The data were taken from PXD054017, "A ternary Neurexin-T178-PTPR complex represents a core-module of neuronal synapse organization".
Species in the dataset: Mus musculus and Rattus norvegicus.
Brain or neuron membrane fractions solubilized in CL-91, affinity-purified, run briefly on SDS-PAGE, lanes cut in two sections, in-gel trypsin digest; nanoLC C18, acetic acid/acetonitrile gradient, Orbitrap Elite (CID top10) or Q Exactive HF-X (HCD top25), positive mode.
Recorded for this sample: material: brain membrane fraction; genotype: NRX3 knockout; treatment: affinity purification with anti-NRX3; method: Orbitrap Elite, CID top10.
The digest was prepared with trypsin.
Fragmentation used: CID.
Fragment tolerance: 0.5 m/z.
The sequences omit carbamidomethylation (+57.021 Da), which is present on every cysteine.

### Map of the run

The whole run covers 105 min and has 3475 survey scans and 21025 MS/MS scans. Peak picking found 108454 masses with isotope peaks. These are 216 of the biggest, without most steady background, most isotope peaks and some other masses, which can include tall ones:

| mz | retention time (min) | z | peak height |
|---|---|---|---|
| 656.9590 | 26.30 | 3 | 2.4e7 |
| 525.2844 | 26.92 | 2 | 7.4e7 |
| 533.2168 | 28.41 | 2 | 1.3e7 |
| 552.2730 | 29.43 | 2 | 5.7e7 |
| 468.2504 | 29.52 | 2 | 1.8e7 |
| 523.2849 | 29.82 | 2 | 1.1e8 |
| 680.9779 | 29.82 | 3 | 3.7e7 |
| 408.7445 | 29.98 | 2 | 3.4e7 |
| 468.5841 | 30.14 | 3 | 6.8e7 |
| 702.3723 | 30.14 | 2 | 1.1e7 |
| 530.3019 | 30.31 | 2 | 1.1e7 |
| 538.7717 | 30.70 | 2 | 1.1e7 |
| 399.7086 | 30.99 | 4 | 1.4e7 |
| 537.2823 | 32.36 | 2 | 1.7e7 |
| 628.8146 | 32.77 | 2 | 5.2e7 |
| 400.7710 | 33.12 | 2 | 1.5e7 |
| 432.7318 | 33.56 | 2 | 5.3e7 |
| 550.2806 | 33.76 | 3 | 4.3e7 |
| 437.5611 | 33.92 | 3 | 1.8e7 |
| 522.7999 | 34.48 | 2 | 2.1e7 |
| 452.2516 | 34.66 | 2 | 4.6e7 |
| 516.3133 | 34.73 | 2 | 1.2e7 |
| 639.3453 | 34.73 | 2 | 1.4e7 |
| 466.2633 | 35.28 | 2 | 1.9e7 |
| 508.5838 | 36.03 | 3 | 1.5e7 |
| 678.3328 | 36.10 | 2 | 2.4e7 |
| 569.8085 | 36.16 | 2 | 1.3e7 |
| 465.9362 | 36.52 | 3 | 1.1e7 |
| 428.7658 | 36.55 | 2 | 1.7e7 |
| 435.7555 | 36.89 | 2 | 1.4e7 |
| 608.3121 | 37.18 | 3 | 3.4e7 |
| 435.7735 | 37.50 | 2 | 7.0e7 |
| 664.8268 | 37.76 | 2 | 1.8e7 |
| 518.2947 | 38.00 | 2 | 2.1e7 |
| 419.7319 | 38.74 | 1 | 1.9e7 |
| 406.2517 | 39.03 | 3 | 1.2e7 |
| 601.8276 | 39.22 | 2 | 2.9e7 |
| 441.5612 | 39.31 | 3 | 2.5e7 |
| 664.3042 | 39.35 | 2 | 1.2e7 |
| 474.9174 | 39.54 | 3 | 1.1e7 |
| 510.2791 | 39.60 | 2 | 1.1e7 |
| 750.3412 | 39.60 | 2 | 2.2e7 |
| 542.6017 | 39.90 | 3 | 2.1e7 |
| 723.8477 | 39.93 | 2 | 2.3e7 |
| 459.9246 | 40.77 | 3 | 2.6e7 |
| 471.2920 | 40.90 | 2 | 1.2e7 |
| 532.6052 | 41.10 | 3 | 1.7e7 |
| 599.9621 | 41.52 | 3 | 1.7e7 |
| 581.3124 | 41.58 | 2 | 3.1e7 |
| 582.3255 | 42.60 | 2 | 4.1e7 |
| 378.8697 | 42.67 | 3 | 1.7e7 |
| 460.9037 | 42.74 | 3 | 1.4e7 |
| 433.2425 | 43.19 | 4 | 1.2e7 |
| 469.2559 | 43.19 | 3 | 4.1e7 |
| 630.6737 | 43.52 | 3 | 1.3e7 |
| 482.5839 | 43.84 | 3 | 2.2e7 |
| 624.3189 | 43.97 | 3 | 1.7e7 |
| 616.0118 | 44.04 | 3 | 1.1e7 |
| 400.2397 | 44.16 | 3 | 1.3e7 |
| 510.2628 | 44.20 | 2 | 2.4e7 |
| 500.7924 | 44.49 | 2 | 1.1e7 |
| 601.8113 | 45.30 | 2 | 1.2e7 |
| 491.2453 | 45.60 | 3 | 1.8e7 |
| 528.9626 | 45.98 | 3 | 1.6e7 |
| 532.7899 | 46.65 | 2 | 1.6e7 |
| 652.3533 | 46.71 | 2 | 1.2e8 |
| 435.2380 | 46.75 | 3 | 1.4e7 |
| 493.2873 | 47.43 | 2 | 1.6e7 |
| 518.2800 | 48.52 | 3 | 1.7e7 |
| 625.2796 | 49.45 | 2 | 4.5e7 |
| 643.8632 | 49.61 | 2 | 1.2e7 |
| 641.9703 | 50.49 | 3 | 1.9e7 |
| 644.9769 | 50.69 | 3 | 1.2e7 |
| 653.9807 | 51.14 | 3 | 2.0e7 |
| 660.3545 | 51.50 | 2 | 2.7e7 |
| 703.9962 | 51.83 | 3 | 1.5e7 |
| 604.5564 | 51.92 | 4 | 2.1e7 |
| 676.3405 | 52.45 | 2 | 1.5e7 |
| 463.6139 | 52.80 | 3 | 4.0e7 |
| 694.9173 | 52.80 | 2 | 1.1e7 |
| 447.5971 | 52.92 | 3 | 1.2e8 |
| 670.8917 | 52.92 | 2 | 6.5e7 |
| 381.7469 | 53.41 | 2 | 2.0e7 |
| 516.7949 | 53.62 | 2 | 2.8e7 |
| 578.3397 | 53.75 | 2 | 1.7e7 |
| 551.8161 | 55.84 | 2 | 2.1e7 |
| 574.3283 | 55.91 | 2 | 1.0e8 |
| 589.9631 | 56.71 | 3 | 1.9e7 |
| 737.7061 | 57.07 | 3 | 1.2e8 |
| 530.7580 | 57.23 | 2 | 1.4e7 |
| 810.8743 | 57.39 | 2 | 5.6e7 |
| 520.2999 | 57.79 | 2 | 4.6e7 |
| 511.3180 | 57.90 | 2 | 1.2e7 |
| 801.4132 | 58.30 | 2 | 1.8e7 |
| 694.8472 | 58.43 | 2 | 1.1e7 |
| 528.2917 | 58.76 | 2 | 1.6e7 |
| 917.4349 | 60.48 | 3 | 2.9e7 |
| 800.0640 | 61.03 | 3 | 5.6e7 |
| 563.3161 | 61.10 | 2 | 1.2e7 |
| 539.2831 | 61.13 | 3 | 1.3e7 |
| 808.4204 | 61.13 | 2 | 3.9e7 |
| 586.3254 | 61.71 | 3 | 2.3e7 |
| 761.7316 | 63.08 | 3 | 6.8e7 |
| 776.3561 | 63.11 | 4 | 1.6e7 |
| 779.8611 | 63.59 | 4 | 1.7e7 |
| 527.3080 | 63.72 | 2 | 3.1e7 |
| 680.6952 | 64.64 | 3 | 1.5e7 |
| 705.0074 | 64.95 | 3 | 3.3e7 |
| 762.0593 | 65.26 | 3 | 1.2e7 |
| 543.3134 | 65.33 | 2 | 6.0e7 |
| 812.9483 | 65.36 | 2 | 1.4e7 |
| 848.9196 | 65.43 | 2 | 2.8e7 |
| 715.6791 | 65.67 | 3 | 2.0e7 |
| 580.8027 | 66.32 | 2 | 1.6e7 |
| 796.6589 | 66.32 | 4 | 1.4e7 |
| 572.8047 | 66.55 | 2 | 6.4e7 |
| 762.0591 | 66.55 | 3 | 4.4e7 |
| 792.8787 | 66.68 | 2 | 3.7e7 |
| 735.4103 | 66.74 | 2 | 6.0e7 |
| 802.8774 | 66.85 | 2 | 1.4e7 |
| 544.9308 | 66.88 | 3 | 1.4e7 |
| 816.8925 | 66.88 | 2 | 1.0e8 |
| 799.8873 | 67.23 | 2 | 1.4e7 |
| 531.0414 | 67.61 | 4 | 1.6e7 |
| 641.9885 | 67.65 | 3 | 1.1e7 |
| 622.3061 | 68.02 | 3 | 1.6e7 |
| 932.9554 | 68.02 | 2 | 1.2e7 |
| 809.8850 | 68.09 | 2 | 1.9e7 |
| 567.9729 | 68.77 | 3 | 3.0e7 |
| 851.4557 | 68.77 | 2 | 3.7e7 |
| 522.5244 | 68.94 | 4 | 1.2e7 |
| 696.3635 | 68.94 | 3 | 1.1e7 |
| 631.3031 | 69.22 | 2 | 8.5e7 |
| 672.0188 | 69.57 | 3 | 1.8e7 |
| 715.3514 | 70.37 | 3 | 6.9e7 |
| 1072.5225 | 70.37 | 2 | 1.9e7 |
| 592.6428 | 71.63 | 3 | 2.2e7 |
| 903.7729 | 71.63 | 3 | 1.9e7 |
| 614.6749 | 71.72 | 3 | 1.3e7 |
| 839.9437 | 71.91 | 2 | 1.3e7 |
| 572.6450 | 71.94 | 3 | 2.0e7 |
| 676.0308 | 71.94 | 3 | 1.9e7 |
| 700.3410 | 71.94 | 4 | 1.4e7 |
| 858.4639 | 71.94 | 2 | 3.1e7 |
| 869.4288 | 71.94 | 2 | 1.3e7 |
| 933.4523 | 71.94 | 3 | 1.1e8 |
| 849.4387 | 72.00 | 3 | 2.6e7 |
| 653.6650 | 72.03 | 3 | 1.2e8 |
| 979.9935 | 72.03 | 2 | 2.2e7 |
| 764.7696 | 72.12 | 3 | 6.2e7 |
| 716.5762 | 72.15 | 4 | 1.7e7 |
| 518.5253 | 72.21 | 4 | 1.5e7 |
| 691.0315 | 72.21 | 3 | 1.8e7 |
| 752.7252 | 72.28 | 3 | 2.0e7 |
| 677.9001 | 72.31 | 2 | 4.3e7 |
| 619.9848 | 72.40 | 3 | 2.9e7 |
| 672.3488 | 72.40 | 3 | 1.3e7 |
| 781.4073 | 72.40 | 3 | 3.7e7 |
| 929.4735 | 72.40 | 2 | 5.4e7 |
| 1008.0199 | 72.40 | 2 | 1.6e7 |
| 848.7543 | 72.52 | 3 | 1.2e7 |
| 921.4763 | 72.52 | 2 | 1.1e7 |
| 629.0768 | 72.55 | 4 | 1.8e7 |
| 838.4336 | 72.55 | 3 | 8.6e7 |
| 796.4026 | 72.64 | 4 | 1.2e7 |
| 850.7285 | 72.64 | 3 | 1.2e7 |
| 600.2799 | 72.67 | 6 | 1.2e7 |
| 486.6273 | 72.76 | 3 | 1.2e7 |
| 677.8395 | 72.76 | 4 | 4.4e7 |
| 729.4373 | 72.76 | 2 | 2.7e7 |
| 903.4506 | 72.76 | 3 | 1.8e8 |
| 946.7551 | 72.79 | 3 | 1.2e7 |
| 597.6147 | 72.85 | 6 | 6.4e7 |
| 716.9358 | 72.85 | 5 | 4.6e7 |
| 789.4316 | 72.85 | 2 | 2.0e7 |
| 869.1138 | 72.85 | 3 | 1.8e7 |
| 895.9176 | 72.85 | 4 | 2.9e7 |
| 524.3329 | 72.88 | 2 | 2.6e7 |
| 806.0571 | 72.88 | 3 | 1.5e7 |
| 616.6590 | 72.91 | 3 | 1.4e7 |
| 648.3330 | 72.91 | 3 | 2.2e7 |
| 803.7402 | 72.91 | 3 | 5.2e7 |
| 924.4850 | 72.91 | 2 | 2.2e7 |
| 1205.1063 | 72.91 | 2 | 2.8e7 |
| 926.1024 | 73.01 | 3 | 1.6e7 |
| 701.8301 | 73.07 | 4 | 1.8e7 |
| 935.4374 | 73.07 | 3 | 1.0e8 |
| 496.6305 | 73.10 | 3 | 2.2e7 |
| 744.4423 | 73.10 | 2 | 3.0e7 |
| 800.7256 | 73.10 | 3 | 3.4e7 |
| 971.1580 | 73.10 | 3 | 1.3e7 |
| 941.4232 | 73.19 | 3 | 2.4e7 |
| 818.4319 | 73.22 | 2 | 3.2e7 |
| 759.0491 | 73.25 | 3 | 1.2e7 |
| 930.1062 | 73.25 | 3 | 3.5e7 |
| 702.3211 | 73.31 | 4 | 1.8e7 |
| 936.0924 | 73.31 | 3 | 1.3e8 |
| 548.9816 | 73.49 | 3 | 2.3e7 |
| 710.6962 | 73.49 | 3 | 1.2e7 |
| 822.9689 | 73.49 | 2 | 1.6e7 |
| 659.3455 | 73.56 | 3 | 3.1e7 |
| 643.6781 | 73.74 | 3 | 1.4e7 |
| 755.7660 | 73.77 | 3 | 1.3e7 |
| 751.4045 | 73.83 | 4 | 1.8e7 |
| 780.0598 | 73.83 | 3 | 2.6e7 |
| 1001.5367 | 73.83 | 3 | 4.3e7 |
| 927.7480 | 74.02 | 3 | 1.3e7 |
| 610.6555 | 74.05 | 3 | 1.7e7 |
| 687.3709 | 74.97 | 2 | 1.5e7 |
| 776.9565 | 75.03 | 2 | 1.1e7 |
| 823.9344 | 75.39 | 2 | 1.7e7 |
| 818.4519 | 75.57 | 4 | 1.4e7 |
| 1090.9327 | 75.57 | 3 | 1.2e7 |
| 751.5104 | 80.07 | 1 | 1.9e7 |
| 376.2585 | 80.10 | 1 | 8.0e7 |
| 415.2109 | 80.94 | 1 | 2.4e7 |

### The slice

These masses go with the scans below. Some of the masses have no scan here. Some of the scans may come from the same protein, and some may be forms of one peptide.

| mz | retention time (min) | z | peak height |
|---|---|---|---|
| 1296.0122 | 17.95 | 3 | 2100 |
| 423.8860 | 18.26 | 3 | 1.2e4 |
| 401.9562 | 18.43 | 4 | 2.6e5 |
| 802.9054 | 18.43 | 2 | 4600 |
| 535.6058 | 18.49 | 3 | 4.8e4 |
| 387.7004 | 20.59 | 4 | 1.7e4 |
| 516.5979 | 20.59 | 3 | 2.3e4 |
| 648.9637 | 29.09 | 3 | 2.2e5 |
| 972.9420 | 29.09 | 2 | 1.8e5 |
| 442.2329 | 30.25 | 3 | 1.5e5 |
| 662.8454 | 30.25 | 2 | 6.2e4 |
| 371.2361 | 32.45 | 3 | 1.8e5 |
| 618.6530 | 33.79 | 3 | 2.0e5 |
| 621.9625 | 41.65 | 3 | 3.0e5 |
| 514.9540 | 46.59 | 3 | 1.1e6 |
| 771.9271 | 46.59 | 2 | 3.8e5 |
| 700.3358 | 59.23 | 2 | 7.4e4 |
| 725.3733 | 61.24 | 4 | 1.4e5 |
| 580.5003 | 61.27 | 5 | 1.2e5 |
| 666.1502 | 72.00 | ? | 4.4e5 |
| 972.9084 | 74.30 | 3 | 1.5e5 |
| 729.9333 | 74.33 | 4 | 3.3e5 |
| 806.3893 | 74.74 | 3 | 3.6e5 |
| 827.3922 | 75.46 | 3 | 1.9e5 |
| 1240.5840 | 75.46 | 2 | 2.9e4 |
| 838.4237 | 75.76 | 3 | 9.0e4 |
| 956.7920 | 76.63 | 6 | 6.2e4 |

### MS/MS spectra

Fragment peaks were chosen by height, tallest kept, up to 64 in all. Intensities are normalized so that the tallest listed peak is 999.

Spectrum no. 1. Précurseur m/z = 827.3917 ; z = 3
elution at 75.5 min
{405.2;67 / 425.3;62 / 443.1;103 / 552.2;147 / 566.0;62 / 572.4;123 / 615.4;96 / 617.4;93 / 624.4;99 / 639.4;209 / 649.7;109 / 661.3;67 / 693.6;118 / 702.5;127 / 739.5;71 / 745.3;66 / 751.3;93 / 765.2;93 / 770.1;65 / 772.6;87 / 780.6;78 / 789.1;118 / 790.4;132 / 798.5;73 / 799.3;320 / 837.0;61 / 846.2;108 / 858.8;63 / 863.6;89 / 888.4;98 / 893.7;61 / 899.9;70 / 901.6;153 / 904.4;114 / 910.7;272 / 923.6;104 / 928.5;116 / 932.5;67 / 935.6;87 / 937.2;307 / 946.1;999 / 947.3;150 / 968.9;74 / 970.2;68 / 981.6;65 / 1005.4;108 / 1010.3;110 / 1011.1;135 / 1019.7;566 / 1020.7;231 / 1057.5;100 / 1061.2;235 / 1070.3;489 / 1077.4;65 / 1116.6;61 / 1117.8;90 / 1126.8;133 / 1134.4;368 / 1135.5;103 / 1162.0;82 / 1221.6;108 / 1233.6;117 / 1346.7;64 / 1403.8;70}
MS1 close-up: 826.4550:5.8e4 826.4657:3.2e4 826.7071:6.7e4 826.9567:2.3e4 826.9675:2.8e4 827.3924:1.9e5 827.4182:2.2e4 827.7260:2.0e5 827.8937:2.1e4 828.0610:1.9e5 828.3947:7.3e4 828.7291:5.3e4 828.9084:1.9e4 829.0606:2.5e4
Matched peaks: 405.2 (y3 +ETR), 552.2 (y4 +F), 639.4 (y5 +S), 799.3 (y6 +C), 1077.4 (y8 +MF), 1134.4 (y9 +G), 1233.6 (y10 +V), 617.4 (y10++), 789.1 (y13++ +PFV), 846.2 (y14++ +N), 910.7 (y15++ +E), 946.1 (y16++ +A), 1019.7 (y17++ +F), 1070.3 (y18++ +T), 1126.8 (y19++ +L), 661.3 (b6), 790.4 (b7 +E), 904.4 (b8 +N), 624.4 (b11++ +PFV), 1346.7 (b12 +V), 1403.8 (b13 +G), 702.5 (b13++), 928.5 (y7-H2O), 1116.6 (y9-H2O), 837.0 (y14-H2O++), 901.6 (y15-H2O++), 425.3 (b4-H2O), 572.4 (b5-H2O), 615.4 (b11-H2O++), 1135.5 (y9 13C)
Interpretation: DILTFAENPFVVGMFCSFETR - almost certain, 99%

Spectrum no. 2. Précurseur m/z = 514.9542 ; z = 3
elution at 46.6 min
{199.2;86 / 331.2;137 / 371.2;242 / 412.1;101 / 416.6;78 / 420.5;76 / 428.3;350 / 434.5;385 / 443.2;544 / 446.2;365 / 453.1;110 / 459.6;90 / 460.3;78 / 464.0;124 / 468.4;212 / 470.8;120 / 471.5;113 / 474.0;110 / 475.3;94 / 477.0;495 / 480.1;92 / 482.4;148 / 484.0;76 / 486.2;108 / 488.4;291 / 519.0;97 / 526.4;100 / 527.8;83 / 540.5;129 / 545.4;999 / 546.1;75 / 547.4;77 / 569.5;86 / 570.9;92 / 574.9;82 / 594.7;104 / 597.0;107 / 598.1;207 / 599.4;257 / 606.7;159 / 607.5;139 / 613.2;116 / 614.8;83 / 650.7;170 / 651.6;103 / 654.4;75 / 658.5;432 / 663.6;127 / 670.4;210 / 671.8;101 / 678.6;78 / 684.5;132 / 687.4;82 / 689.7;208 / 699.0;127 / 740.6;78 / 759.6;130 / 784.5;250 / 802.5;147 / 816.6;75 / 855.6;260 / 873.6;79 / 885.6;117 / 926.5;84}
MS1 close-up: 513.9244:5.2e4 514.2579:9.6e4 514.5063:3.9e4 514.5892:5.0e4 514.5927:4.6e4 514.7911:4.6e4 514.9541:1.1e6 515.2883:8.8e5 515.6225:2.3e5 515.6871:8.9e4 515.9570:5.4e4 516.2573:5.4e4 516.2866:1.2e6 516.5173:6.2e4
Matched peaks: 331.2 (y3 +LAK), 446.2 (y4 +D), 545.4 (y5 +V), 658.5 (y6 +L), 759.6 (y7 +T), 873.6 (y8 +N), 594.7 (y11++ +DQA), 471.5 (b4), 599.4 (b5 +Q), 670.4 (b6 +A), 784.5 (b7 +N), 885.6 (b8 +T), 443.2 (b8++), 663.6 (b12++), 434.5 (b8-H2O++), 540.5 (b10-H2O++), 654.4 (b12-H2O++), 428.3 (y4-H2O or y8-H2O++), 699.0 (b13++ or y13-H2O++)
Interpretation: KLNDQANTLVDLAK - almost certain, 99%

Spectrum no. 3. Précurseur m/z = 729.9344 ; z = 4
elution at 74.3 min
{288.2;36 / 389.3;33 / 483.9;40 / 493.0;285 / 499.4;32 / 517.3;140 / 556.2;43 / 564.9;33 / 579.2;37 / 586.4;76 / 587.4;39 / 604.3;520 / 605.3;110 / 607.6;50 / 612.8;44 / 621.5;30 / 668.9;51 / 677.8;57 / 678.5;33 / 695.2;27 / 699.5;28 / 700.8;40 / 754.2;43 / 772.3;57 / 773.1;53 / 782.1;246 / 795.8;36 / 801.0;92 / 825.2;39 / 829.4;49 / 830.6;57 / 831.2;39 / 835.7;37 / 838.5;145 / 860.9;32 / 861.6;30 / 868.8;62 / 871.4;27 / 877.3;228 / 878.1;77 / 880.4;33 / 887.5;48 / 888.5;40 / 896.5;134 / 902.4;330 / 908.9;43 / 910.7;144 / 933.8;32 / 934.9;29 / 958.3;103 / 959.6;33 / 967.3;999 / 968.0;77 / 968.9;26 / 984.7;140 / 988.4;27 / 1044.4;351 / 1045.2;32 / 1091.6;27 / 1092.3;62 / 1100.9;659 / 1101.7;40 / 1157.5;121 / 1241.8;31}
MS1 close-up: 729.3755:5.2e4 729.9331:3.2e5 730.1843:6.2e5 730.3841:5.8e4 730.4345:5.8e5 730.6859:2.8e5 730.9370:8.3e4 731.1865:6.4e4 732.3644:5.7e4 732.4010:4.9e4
Matched peaks: 288.2 (y2 +IR), 389.3 (y3 +T), 517.3 (y4 +Q), 604.3 (y5 +S), 830.6 (y7 +LI), 887.5 (y8 +G), 984.7 (y9 +P), 493.0 (y9++), 782.1 (y15++), 838.5 (y16++ +I), 902.4 (y25+++), 1241.8 (b11), 910.7 (b17++), 967.3 (b18++ +L), 1044.4 (b20++ +PG), 1100.9 (b21++ +L), 1157.5 (b22++ +I), 801.0 (b23+++ +S), 877.3 (b25+++ +QT), 499.4 (y4-H2O), 586.4 (y5-H2O), 699.5 (y6-H2O), 896.5 (y25-H2O+++), 958.3 (b18-H2O++), 605.3 (y5 13C)
Interpretation: IVTLETKLETLIGSIHALPGLISQTIR - almost certain, 99%

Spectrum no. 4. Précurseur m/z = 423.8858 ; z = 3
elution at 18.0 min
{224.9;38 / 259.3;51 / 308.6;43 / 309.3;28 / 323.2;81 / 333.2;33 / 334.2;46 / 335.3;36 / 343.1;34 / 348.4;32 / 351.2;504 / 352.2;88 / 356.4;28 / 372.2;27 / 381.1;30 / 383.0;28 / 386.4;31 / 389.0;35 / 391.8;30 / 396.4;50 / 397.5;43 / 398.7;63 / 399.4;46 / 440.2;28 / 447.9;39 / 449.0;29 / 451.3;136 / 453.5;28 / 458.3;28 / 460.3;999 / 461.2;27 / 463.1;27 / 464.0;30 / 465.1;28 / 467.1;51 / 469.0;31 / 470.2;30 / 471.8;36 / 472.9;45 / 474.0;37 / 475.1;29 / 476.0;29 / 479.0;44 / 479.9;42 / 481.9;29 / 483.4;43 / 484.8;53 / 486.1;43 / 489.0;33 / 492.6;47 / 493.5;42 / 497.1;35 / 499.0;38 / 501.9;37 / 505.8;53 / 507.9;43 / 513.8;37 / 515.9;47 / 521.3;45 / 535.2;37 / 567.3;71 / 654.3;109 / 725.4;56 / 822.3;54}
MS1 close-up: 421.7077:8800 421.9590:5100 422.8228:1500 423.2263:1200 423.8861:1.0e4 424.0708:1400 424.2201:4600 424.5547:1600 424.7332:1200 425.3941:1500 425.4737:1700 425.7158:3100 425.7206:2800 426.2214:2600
Matched peaks: 567.3 (y5), 654.3 (y6 +S), 725.4 (y7 +A), 822.3 (y8 +P), 460.3 (y9++ +P), 351.2 (b3 +RGH), 451.3 (y9-H2O++), 333.2 (b3-H2O), 334.2 (b3-NH3), 323.2 (a3)
Interpretation: RGHPPASGTSFR - almost certain, 99%

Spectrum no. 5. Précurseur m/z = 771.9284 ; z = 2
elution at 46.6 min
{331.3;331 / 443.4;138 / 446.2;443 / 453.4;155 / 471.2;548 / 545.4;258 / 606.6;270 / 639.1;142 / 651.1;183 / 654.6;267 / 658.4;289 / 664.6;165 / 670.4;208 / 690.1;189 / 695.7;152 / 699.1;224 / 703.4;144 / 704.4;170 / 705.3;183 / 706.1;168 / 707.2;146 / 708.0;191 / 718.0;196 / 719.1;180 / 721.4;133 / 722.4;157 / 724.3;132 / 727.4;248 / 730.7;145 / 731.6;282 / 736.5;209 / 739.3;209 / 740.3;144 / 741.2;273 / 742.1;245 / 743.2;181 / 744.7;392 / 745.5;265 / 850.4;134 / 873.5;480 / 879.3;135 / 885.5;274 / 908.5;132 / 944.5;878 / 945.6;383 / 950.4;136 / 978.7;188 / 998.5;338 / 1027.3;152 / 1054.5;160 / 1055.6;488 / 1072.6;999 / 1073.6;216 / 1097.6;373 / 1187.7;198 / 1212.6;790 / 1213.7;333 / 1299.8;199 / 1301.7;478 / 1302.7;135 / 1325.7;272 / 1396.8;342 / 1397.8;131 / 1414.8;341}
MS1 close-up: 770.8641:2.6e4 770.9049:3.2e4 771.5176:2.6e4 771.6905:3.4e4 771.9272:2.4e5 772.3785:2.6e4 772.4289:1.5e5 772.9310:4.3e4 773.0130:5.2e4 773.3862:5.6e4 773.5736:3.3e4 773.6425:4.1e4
The same neutral mass as scan 2, in a different charge state and at about the same time. Recurring here: that scan's b4, b6, b8, y3, y4, y5, y6 and y8.
Matched peaks: 331.3 (y3 +LAK), 446.2 (y4 +D), 545.4 (y5 +V), 658.4 (y6 +L), 873.5 (y8 +NT), 944.5 (y9 +A), 1072.6 (y10 +Q), 1187.7 (y11 +D), 1301.7 (y12 +N), 1414.8 (y13 +L), 708.0 (y13++), 471.2 (b4), 670.4 (b6 +QA), 885.5 (b8 +NT), 998.5 (b9 +L), 1097.6 (b10 +V), 1212.6 (b11 +D), 1325.7 (b12 +L), 1396.8 (b13 +A), 443.4 (a4 or b8++), 699.1 (b13++ or y13-H2O++), 945.6 (y9 13C), 1073.6 (y10 13C), 1213.7 (b11 13C), 1302.7 (y12 13C), 1397.8 (b13 13C)
Interpretation: KLNDQANTLVDLAK - almost certain, 99%

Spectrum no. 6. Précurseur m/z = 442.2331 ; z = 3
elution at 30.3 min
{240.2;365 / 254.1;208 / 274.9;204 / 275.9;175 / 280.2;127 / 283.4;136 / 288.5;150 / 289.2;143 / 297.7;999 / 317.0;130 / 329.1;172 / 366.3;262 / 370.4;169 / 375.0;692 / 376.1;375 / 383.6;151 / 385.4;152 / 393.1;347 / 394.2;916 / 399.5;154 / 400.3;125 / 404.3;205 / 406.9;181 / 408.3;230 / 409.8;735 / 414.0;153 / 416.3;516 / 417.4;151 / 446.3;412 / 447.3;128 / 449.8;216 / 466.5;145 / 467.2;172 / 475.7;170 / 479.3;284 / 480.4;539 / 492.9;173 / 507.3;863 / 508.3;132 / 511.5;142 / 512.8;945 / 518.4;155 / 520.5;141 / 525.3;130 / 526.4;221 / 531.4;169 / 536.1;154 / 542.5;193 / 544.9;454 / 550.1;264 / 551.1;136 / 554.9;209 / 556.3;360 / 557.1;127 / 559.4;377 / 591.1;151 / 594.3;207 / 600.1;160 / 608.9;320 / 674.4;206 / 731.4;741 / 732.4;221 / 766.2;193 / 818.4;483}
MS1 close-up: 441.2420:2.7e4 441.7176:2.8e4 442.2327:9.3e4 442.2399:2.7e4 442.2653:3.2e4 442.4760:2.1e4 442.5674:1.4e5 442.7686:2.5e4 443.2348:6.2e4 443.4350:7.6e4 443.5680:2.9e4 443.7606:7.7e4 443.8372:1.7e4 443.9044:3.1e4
Matched peaks: 446.3 (y4), 559.4 (y5 +L), 674.4 (y6 +D), 731.4 (y7 +G), 818.4 (y8 +S), 409.8 (y8++), 394.2 (b3 +HQQ), 507.3 (b4 +L), 254.1 (b4++), 297.7 (b5++ +S), 525.3 (b10++), 366.3 (y7++ or a3), 594.3 (b5 or y11++), 447.3 (y4 13C), 508.3 (b4 13C), 732.4 (y7 13C)
Interpretation: HQQLSGDLAVEK - almost certain, 99%

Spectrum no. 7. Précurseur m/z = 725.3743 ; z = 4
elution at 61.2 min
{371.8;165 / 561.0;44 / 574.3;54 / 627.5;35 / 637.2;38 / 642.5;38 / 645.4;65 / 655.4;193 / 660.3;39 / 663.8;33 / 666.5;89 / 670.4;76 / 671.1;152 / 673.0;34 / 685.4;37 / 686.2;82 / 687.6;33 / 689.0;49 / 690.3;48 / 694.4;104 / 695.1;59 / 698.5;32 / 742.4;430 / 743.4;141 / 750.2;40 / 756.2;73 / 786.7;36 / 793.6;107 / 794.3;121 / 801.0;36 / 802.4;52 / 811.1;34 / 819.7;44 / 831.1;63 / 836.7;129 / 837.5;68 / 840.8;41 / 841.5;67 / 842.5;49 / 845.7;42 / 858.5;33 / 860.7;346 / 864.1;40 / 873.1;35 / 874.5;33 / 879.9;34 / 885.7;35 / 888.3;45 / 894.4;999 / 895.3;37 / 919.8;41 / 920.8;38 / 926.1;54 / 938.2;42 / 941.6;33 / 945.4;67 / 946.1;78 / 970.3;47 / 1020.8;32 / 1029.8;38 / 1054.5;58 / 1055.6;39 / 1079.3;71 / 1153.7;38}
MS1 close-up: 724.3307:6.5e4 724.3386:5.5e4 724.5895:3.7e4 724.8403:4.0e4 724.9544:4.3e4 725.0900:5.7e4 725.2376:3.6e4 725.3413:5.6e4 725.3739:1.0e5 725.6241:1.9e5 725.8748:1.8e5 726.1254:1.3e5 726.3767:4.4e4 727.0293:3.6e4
Matched peaks: 574.3 (y5), 645.4 (y6 +A), 742.4 (y7 +P), 371.8 (y7++), 841.5 (y8 +V), 655.4 (y12++), 860.7 (y23+++), 894.4 (y24+++ +T), 743.4 (y7 13C)
Interpretation: SMTAELEELVDKDKPEEIVPASKPSR - almost certain, 99%

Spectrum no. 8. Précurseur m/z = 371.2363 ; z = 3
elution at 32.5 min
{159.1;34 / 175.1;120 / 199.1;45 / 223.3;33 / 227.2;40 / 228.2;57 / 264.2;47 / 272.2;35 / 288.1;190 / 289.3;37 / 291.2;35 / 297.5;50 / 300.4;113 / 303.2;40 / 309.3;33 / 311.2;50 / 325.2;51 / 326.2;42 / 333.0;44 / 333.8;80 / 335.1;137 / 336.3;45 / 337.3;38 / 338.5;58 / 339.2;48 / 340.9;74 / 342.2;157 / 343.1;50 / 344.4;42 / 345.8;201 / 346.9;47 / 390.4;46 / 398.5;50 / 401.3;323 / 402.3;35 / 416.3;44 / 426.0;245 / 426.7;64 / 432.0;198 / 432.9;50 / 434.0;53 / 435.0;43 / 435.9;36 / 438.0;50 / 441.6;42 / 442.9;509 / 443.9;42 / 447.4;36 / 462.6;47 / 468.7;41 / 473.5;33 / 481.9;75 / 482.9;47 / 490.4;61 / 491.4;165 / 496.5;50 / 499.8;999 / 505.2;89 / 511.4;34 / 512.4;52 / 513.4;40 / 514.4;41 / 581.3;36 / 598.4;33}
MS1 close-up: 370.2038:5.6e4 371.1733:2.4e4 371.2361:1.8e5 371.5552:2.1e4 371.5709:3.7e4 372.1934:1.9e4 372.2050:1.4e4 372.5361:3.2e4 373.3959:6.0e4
Matched peaks: 175.1 (y1 +R), 288.1 (y2 +L), 401.3 (y3 +I), 514.4 (y4 +L), 442.9 (y7++ +KQN), 499.8 (y8++ +N), 228.2 (b2 +IN), 598.4 (b5 +KQN), 402.3 (y3 13C)
Interpretation: INKQNLILR - almost certain, 99%

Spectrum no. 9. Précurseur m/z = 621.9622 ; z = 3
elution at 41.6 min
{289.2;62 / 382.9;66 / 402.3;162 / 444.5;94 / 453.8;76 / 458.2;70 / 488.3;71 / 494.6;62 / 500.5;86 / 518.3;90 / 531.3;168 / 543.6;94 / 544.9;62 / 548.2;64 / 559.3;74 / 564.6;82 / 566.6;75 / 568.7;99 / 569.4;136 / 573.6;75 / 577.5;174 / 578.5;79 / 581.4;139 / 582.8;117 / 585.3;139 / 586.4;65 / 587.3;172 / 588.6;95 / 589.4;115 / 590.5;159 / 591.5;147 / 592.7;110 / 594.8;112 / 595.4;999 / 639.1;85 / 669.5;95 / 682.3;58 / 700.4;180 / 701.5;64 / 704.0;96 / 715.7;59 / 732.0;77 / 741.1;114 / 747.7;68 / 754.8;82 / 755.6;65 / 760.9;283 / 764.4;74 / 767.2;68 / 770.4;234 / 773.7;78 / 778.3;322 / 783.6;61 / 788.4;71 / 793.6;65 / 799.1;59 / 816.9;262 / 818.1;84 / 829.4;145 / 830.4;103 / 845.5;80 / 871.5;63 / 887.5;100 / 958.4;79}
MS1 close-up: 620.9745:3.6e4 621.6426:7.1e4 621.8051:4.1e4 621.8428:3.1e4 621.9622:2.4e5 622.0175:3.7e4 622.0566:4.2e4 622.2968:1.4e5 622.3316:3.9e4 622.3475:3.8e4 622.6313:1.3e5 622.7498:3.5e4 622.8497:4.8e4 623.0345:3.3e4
Matched peaks: 289.2 (y2 +NR), 402.3 (y3 +I), 531.3 (y4 +E), 778.3 (y6 +CS), 453.8 (y7++ +Q), 518.3 (y8++ +E), 582.8 (y9++ +E), 704.0 (y11++ +EL), 458.2 (b4), 587.3 (b5 +E), 700.4 (b6 +L), 829.4 (b7 +E), 958.4 (b8 +E), 732.0 (b12++), 788.4 (b13++ +I), 845.5 (b14++ +N), 569.4 (b5-H2O), 559.3 (a5), 701.5 (b6 13C)
Interpretation: SKIEELEEQCSEINR - almost certain, 99%

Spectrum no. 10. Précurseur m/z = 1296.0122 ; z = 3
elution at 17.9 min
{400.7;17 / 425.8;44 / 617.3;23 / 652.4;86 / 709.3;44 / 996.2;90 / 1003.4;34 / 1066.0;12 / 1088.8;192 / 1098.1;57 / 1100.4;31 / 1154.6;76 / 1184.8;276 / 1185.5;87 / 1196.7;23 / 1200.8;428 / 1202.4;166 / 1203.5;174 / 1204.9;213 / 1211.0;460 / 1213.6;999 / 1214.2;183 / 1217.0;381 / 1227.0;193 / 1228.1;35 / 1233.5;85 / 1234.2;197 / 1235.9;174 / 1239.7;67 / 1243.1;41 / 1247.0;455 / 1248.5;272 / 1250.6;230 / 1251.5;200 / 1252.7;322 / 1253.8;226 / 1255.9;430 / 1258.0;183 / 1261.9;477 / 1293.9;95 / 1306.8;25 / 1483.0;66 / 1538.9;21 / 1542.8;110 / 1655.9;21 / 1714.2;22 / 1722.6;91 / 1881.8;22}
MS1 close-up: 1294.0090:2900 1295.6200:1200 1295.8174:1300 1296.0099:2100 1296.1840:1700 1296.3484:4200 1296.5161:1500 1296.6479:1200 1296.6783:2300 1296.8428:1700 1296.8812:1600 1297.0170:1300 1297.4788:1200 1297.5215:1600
Matched peaks: no ion series assigned
Interpretation: no confident match

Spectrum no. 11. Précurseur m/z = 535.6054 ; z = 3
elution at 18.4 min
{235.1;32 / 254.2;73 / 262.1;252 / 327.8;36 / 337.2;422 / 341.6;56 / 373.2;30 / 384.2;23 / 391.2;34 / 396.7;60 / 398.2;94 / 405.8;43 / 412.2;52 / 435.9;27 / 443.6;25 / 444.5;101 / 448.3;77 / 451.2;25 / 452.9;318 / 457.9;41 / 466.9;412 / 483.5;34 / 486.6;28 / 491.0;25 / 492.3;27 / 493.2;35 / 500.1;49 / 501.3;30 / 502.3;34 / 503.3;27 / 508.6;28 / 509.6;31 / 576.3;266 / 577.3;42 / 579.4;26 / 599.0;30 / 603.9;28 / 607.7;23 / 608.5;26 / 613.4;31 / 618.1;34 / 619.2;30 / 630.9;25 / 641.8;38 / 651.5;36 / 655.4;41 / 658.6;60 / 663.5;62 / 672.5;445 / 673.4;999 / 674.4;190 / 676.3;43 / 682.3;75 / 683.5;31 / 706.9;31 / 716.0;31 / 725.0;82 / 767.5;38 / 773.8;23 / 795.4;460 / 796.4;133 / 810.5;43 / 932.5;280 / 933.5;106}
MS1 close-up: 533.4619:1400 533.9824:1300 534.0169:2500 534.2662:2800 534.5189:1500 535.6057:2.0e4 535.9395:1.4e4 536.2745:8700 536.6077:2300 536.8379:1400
Matched peaks: 262.1 (y2 +SR), 448.3 (y4 +GE), 576.3 (y6 +GA), 673.4 (y7 +P), 337.2 (y7++), 810.5 (y8 +H), 676.3 (y12++), 725.0 (y13++ +P), 254.2 (b2 +RP), 682.3 (b5 +HQY), 795.4 (b6 +L), 398.2 (b6++), 932.5 (b7 +H), 466.9 (b7++), 579.4 (b10++ +PGA), 672.5 (b12++ +GE), 577.3 (y6 13C), 674.4 (y7 13C), 796.4 (b6 13C), 933.5 (b7 13C)
Interpretation: RPHQYLHPGAGESR - almost certain, 99%

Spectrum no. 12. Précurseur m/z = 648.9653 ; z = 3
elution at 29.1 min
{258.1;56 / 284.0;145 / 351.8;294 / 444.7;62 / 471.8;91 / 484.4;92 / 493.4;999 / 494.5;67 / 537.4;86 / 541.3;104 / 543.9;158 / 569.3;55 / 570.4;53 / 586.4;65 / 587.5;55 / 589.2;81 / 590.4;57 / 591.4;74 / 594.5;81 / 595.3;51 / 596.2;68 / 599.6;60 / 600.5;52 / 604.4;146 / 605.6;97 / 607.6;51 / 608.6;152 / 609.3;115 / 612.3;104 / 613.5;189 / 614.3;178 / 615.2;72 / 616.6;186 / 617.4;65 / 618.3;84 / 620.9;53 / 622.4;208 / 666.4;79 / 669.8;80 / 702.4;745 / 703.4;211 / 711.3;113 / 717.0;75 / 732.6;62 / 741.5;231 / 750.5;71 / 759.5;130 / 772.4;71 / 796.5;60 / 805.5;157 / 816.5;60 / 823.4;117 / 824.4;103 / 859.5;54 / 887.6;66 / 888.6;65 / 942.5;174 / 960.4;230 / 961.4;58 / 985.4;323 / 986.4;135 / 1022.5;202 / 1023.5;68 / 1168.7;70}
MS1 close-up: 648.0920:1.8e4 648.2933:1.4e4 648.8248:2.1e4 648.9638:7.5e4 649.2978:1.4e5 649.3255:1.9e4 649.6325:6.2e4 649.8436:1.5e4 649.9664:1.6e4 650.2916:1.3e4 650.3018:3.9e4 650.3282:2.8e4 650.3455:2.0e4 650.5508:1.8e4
Matched peaks: 702.4 (y6), 351.8 (y6++), 444.7 (y8++ +GE), 985.4 (y9 +P), 493.4 (y9++), 543.9 (y10++ +T), 666.4 (y13++ +GTS), 759.5 (y15++ +GE), 823.4 (y16++ +Q), 772.4 (b8), 859.5 (b9 +S), 960.4 (b10 +T), 622.4 (b13++ +PGE), 484.4 (y9-H2O++), 596.2 (b6-H2O), 942.5 (b10-H2O), 471.8 (b10-H2O++), 613.5 (b13-H2O++), 703.4 (y6 13C), 961.4 (b10 13C), 986.4 (y9 13C)
Interpretation: EAVQGEGTSTPGEPEATER - almost certain, 99%

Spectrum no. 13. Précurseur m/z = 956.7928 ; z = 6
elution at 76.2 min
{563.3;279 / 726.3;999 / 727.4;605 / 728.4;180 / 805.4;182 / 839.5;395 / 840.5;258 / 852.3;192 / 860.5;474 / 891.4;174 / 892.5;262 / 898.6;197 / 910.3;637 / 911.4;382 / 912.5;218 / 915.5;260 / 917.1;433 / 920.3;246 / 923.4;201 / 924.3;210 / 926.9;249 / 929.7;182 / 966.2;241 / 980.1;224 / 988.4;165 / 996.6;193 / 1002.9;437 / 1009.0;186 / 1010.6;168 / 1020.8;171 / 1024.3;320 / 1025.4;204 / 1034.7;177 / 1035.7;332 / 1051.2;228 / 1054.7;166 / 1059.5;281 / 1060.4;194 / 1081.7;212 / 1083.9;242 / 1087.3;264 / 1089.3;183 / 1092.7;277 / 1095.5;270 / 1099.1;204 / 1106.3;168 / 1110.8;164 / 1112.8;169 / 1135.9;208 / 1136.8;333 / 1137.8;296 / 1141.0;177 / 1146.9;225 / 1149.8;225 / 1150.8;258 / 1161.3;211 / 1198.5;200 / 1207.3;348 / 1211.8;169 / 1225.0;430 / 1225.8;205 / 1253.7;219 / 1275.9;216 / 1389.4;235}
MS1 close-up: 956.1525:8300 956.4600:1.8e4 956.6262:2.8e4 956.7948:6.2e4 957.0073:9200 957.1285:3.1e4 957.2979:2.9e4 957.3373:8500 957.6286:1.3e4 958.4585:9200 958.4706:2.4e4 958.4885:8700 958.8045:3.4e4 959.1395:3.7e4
Matched peaks: no ion series assigned
Interpretation: unassigned

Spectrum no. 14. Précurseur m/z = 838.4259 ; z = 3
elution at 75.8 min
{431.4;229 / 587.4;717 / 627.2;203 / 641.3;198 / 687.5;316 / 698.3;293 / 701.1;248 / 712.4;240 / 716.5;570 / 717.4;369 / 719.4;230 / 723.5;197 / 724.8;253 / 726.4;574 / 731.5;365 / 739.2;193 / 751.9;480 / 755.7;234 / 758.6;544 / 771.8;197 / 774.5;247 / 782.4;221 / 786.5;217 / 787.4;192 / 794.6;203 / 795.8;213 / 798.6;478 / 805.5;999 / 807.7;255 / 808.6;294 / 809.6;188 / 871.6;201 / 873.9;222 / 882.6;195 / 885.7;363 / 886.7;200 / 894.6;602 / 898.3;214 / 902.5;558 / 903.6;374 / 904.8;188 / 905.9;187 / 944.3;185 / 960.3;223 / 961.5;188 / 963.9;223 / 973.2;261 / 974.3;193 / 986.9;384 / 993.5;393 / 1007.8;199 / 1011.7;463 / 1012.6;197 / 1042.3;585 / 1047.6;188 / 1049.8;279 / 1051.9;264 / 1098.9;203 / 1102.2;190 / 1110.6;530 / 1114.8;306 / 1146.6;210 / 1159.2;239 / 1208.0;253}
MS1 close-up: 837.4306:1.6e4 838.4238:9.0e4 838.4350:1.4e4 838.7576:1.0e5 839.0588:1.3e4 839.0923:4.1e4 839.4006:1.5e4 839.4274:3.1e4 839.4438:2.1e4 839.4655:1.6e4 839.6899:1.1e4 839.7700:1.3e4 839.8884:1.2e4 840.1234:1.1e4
Matched peaks: 431.4 (y4), 587.4 (y6 +GV), 716.5 (y7 +E), 902.5 (y8 +W), 751.9 (y13++), 894.6 (y16++ +VGE), 944.3 (y17++ +V), 726.4 (b7), 882.6 (b9 +VG), 1011.7 (b10 +E), 1110.6 (b11 +V), 1042.3 (b19++), 1146.6 (b21-H2O++), 903.6 (y8 13C), 1012.6 (b10 13C)
Interpretation: VGDIIEVVGEVEEGWWEGVLNGK - highly likely, 90%

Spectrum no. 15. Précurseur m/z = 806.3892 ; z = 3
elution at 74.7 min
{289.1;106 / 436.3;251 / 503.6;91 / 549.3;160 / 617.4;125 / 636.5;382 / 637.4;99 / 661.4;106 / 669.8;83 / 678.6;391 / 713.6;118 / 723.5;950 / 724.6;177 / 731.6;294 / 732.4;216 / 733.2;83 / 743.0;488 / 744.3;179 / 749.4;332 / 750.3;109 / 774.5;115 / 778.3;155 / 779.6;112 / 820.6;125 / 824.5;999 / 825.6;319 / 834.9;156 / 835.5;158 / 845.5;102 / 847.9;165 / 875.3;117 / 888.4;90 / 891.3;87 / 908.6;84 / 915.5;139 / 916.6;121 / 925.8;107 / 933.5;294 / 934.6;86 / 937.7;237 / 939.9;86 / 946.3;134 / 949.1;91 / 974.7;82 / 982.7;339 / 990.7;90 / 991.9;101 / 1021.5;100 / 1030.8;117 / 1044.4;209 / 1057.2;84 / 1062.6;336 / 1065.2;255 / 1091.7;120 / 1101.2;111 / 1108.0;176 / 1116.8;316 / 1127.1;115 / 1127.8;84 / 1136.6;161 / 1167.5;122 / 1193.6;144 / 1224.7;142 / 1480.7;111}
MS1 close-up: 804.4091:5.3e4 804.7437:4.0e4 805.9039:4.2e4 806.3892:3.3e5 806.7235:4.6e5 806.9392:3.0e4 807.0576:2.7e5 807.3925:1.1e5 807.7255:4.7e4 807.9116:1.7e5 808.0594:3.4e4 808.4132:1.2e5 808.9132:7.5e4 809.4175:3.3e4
Matched peaks: 289.1 (y3 +AAK), 436.3 (y4 +F), 549.3 (y5 +L), 636.5 (y6 +S), 723.5 (y7 +S), 824.5 (y8 +T), 937.7 (y9 +L), 1167.5 (y11 +DD), 1224.7 (y12 +G), 678.6 (y13++ +M), 743.0 (y14++ +E), 834.9 (y16++ +AL), 949.1 (y18++ +DI), 1030.8 (y19++ +Y), 1116.8 (y21++ +TA), 749.4 (b7), 820.6 (b8 +A), 933.5 (b9 +L), 1062.6 (b10 +E), 1193.6 (b11 +M), 1480.7 (b14 +GDD), 847.9 (b16++ +LT), 991.9 (b19++ +SSL), 1065.2 (b20++ +F), 915.5 (b9-H2O), 982.7 (b19-H2O++), 1091.7 (b21-H2O++), 1127.1 (b22-H2O++), 637.4 (y6 13C), 724.6 (y7 13C), 750.3 (b7 13C), 825.6 (y8 13C), 934.6 (b9 13C)
Interpretation: GQTAYDIALEMGDDLTSSLFAAK - almost certain, 99%

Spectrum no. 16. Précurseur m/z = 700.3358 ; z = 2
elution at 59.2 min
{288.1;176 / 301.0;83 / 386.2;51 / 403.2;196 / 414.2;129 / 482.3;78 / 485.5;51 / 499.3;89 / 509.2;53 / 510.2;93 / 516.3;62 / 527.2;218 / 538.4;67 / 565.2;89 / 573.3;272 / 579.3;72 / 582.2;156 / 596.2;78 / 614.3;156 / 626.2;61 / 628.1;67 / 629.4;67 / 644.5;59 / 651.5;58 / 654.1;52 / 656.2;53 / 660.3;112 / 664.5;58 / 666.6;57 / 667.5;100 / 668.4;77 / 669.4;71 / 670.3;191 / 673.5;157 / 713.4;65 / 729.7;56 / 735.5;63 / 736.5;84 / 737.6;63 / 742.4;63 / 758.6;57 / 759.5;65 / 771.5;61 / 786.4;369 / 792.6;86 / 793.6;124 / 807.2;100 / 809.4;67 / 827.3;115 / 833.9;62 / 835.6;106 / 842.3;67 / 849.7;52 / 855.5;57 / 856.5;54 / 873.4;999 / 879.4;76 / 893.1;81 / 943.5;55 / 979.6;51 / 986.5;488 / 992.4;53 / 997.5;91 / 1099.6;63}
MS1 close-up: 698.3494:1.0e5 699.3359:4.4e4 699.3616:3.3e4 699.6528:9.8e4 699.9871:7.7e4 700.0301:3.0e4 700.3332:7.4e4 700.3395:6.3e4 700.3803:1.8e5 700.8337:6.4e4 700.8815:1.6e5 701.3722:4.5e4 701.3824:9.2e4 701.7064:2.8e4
Matched peaks: no ion series assigned
Interpretation: not identified

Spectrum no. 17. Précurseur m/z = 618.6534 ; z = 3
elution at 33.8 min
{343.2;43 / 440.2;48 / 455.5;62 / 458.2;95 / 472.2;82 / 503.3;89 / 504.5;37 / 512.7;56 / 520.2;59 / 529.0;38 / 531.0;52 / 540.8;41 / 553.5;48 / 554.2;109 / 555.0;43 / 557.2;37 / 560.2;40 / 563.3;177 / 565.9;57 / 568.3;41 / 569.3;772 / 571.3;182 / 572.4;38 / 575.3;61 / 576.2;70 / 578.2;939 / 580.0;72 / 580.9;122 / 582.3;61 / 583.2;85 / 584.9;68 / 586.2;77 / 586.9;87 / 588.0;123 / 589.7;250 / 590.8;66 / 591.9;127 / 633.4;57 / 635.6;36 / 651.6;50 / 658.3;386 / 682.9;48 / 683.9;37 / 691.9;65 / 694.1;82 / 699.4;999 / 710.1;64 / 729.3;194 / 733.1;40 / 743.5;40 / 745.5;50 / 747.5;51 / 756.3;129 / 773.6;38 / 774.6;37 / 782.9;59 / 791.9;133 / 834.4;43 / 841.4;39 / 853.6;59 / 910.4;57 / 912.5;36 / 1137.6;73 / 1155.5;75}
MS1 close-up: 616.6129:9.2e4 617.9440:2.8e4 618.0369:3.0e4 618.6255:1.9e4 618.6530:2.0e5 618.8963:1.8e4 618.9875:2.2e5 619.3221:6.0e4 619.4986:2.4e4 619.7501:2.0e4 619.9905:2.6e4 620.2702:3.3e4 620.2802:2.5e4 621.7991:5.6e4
Matched peaks: 472.2 (y4), 658.3 (y6 +GE), 729.3 (y7 +A), 1155.5 (y13), 578.2 (y13++), 458.2 (b4), 571.3 (b5 +L), 699.4 (b6 +Q), 853.6 (b8 +PG), 910.4 (b9 +G), 563.3 (b12++ +GGT), 691.9 (b15++ +AGE), 756.3 (b16++ +E), 791.9 (b17++ +A), 583.2 (y5-H2O), 569.3 (y13-H2O++), 440.2 (b4-H2O), 589.7 (b13-H2O++), 554.2 (b12-H2O++ or b5-NH3), 572.4 (b5 13C)
Interpretation: RTLSLQPGGGGTAGEEAPR - almost certain, 99%

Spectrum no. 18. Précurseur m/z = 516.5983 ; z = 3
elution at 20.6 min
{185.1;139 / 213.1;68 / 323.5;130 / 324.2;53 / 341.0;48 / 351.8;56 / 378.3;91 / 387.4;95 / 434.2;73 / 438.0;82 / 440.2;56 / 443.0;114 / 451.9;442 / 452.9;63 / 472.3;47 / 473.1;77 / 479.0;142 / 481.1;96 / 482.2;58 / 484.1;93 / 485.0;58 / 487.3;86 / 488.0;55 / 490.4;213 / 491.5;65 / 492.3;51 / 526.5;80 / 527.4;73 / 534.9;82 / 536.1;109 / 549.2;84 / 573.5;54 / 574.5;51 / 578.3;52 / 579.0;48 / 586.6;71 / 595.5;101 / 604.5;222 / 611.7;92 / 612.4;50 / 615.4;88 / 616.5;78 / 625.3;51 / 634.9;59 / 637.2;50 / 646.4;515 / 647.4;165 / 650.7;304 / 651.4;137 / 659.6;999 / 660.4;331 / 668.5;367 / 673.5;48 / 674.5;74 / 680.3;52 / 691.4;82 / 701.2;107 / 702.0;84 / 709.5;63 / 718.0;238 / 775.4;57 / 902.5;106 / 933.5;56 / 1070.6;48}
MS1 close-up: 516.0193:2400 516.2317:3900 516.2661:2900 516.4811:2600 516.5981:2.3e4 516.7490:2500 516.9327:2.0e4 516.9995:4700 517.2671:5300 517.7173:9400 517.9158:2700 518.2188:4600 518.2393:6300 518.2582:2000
Matched peaks: 549.2 (y5), 646.4 (y6 +P), 775.4 (y7 +E), 933.5 (y9 +SA), 1070.6 (y10 +H), 536.1 (y10++), 604.5 (y11++ +H), 668.5 (y12++ +Q), 718.0 (y13++ +V), 479.0 (y13+++), 213.1 (b2 +LV), 615.4 (b5 +QHH), 387.4 (b7++ +SA), 902.5 (b8 +E), 451.9 (b8++), 701.2 (b13++), 595.5 (y11-H2O++), 659.6 (y12-H2O++), 378.3 (b7-H2O++), 443.0 (b8-H2O++), 534.9 (b10-H2O++), 185.1 (a2), 647.4 (y6 13C)
Interpretation: LVQHHSAEPSSLDK - almost certain, 99%

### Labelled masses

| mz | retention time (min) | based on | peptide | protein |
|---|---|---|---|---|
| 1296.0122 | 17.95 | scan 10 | not assigned | - |
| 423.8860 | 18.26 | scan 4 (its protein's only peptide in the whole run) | RGHPPASGTSFR | Hap1 (rests on one peptide) |
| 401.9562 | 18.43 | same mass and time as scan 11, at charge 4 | RPHQYLHPGAGESR | Slitrk5 |
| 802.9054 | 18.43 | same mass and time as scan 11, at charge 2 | RPHQYLHPGAGESR | Slitrk5 |
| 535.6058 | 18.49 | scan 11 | RPHQYLHPGAGESR | Slitrk5 |
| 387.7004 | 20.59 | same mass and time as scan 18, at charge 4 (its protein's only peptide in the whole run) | LVQHHSAEPSSLDK | Stox2 (rests on one peptide) |
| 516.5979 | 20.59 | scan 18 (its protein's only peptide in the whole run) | LVQHHSAEPSSLDK | Stox2 (rests on one peptide) |
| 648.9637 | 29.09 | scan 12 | EAVQGEGTSTPGEPEATER | Mast1 |
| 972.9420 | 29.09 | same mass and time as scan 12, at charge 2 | EAVQGEGTSTPGEPEATER | Mast1 |
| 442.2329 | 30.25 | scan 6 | HQQLSGDLAVEK | Mast1 |
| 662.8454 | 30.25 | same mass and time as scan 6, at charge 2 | HQQLSGDLAVEK | Mast1 |
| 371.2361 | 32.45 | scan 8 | INKQNLILR | Mast1 (or a close relative) |
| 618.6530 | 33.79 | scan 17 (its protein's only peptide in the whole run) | RTLSLQPGGGGTAGEEAPR | Adgrb2 (rests on one peptide) |
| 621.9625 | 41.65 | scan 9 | SKIEELEEQCSEINR | Homer2 |
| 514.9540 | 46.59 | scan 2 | KLNDQANTLVDLAK | Kcnn2 |
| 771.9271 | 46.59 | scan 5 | KLNDQANTLVDLAK | Kcnn2 |
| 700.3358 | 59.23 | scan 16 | not assigned | - |
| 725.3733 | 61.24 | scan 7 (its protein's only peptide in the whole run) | SMTAELEELVDKDKPEEIVPASKPSR | Shank2 (rests on one peptide) |
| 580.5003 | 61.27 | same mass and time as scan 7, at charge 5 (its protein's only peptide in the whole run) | SMTAELEELVDKDKPEEIVPASKPSR | Shank2 (rests on one peptide) |
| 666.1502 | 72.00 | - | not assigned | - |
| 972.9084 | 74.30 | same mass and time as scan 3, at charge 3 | IVTLETKLETLIGSIHALPGLISQTIR | Kcnn2 |
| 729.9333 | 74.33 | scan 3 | IVTLETKLETLIGSIHALPGLISQTIR | Kcnn2 |
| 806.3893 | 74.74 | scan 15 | GQTAYDIALEMGDDLTSSLFAAK | Dzank1 |
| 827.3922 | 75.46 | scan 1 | DILTFAENPFVVGMFCSFETR | Mast1 (or a close relative) |
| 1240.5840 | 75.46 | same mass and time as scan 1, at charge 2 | DILTFAENPFVVGMFCSFETR | Mast1 (or a close relative) |
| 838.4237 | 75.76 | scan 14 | VGDIIEVVGEVEEGWWEGVLNGK | Sh3kbp1 |
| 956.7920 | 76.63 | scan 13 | not assigned | - |

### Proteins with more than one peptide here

- Scans 1, 6, 8 and 12: 4 peptides of Microtubule-associated serine/threonine-protein kinase 1 (Mast1, Q9R1L5, Mus musculus). These scans cover residues 407-415, 426-446, 842-860 and 891-902 of its 1570 residues. 2 of the peptides could also come from a close relative.
- Scans 2, 3 and 5: 2 peptides of Small conductance calcium-activated potassium channel protein 2 (Kcnn2, P58390, Mus musculus). These scans cover residues 731-744 and 767-793 of its 839 residues.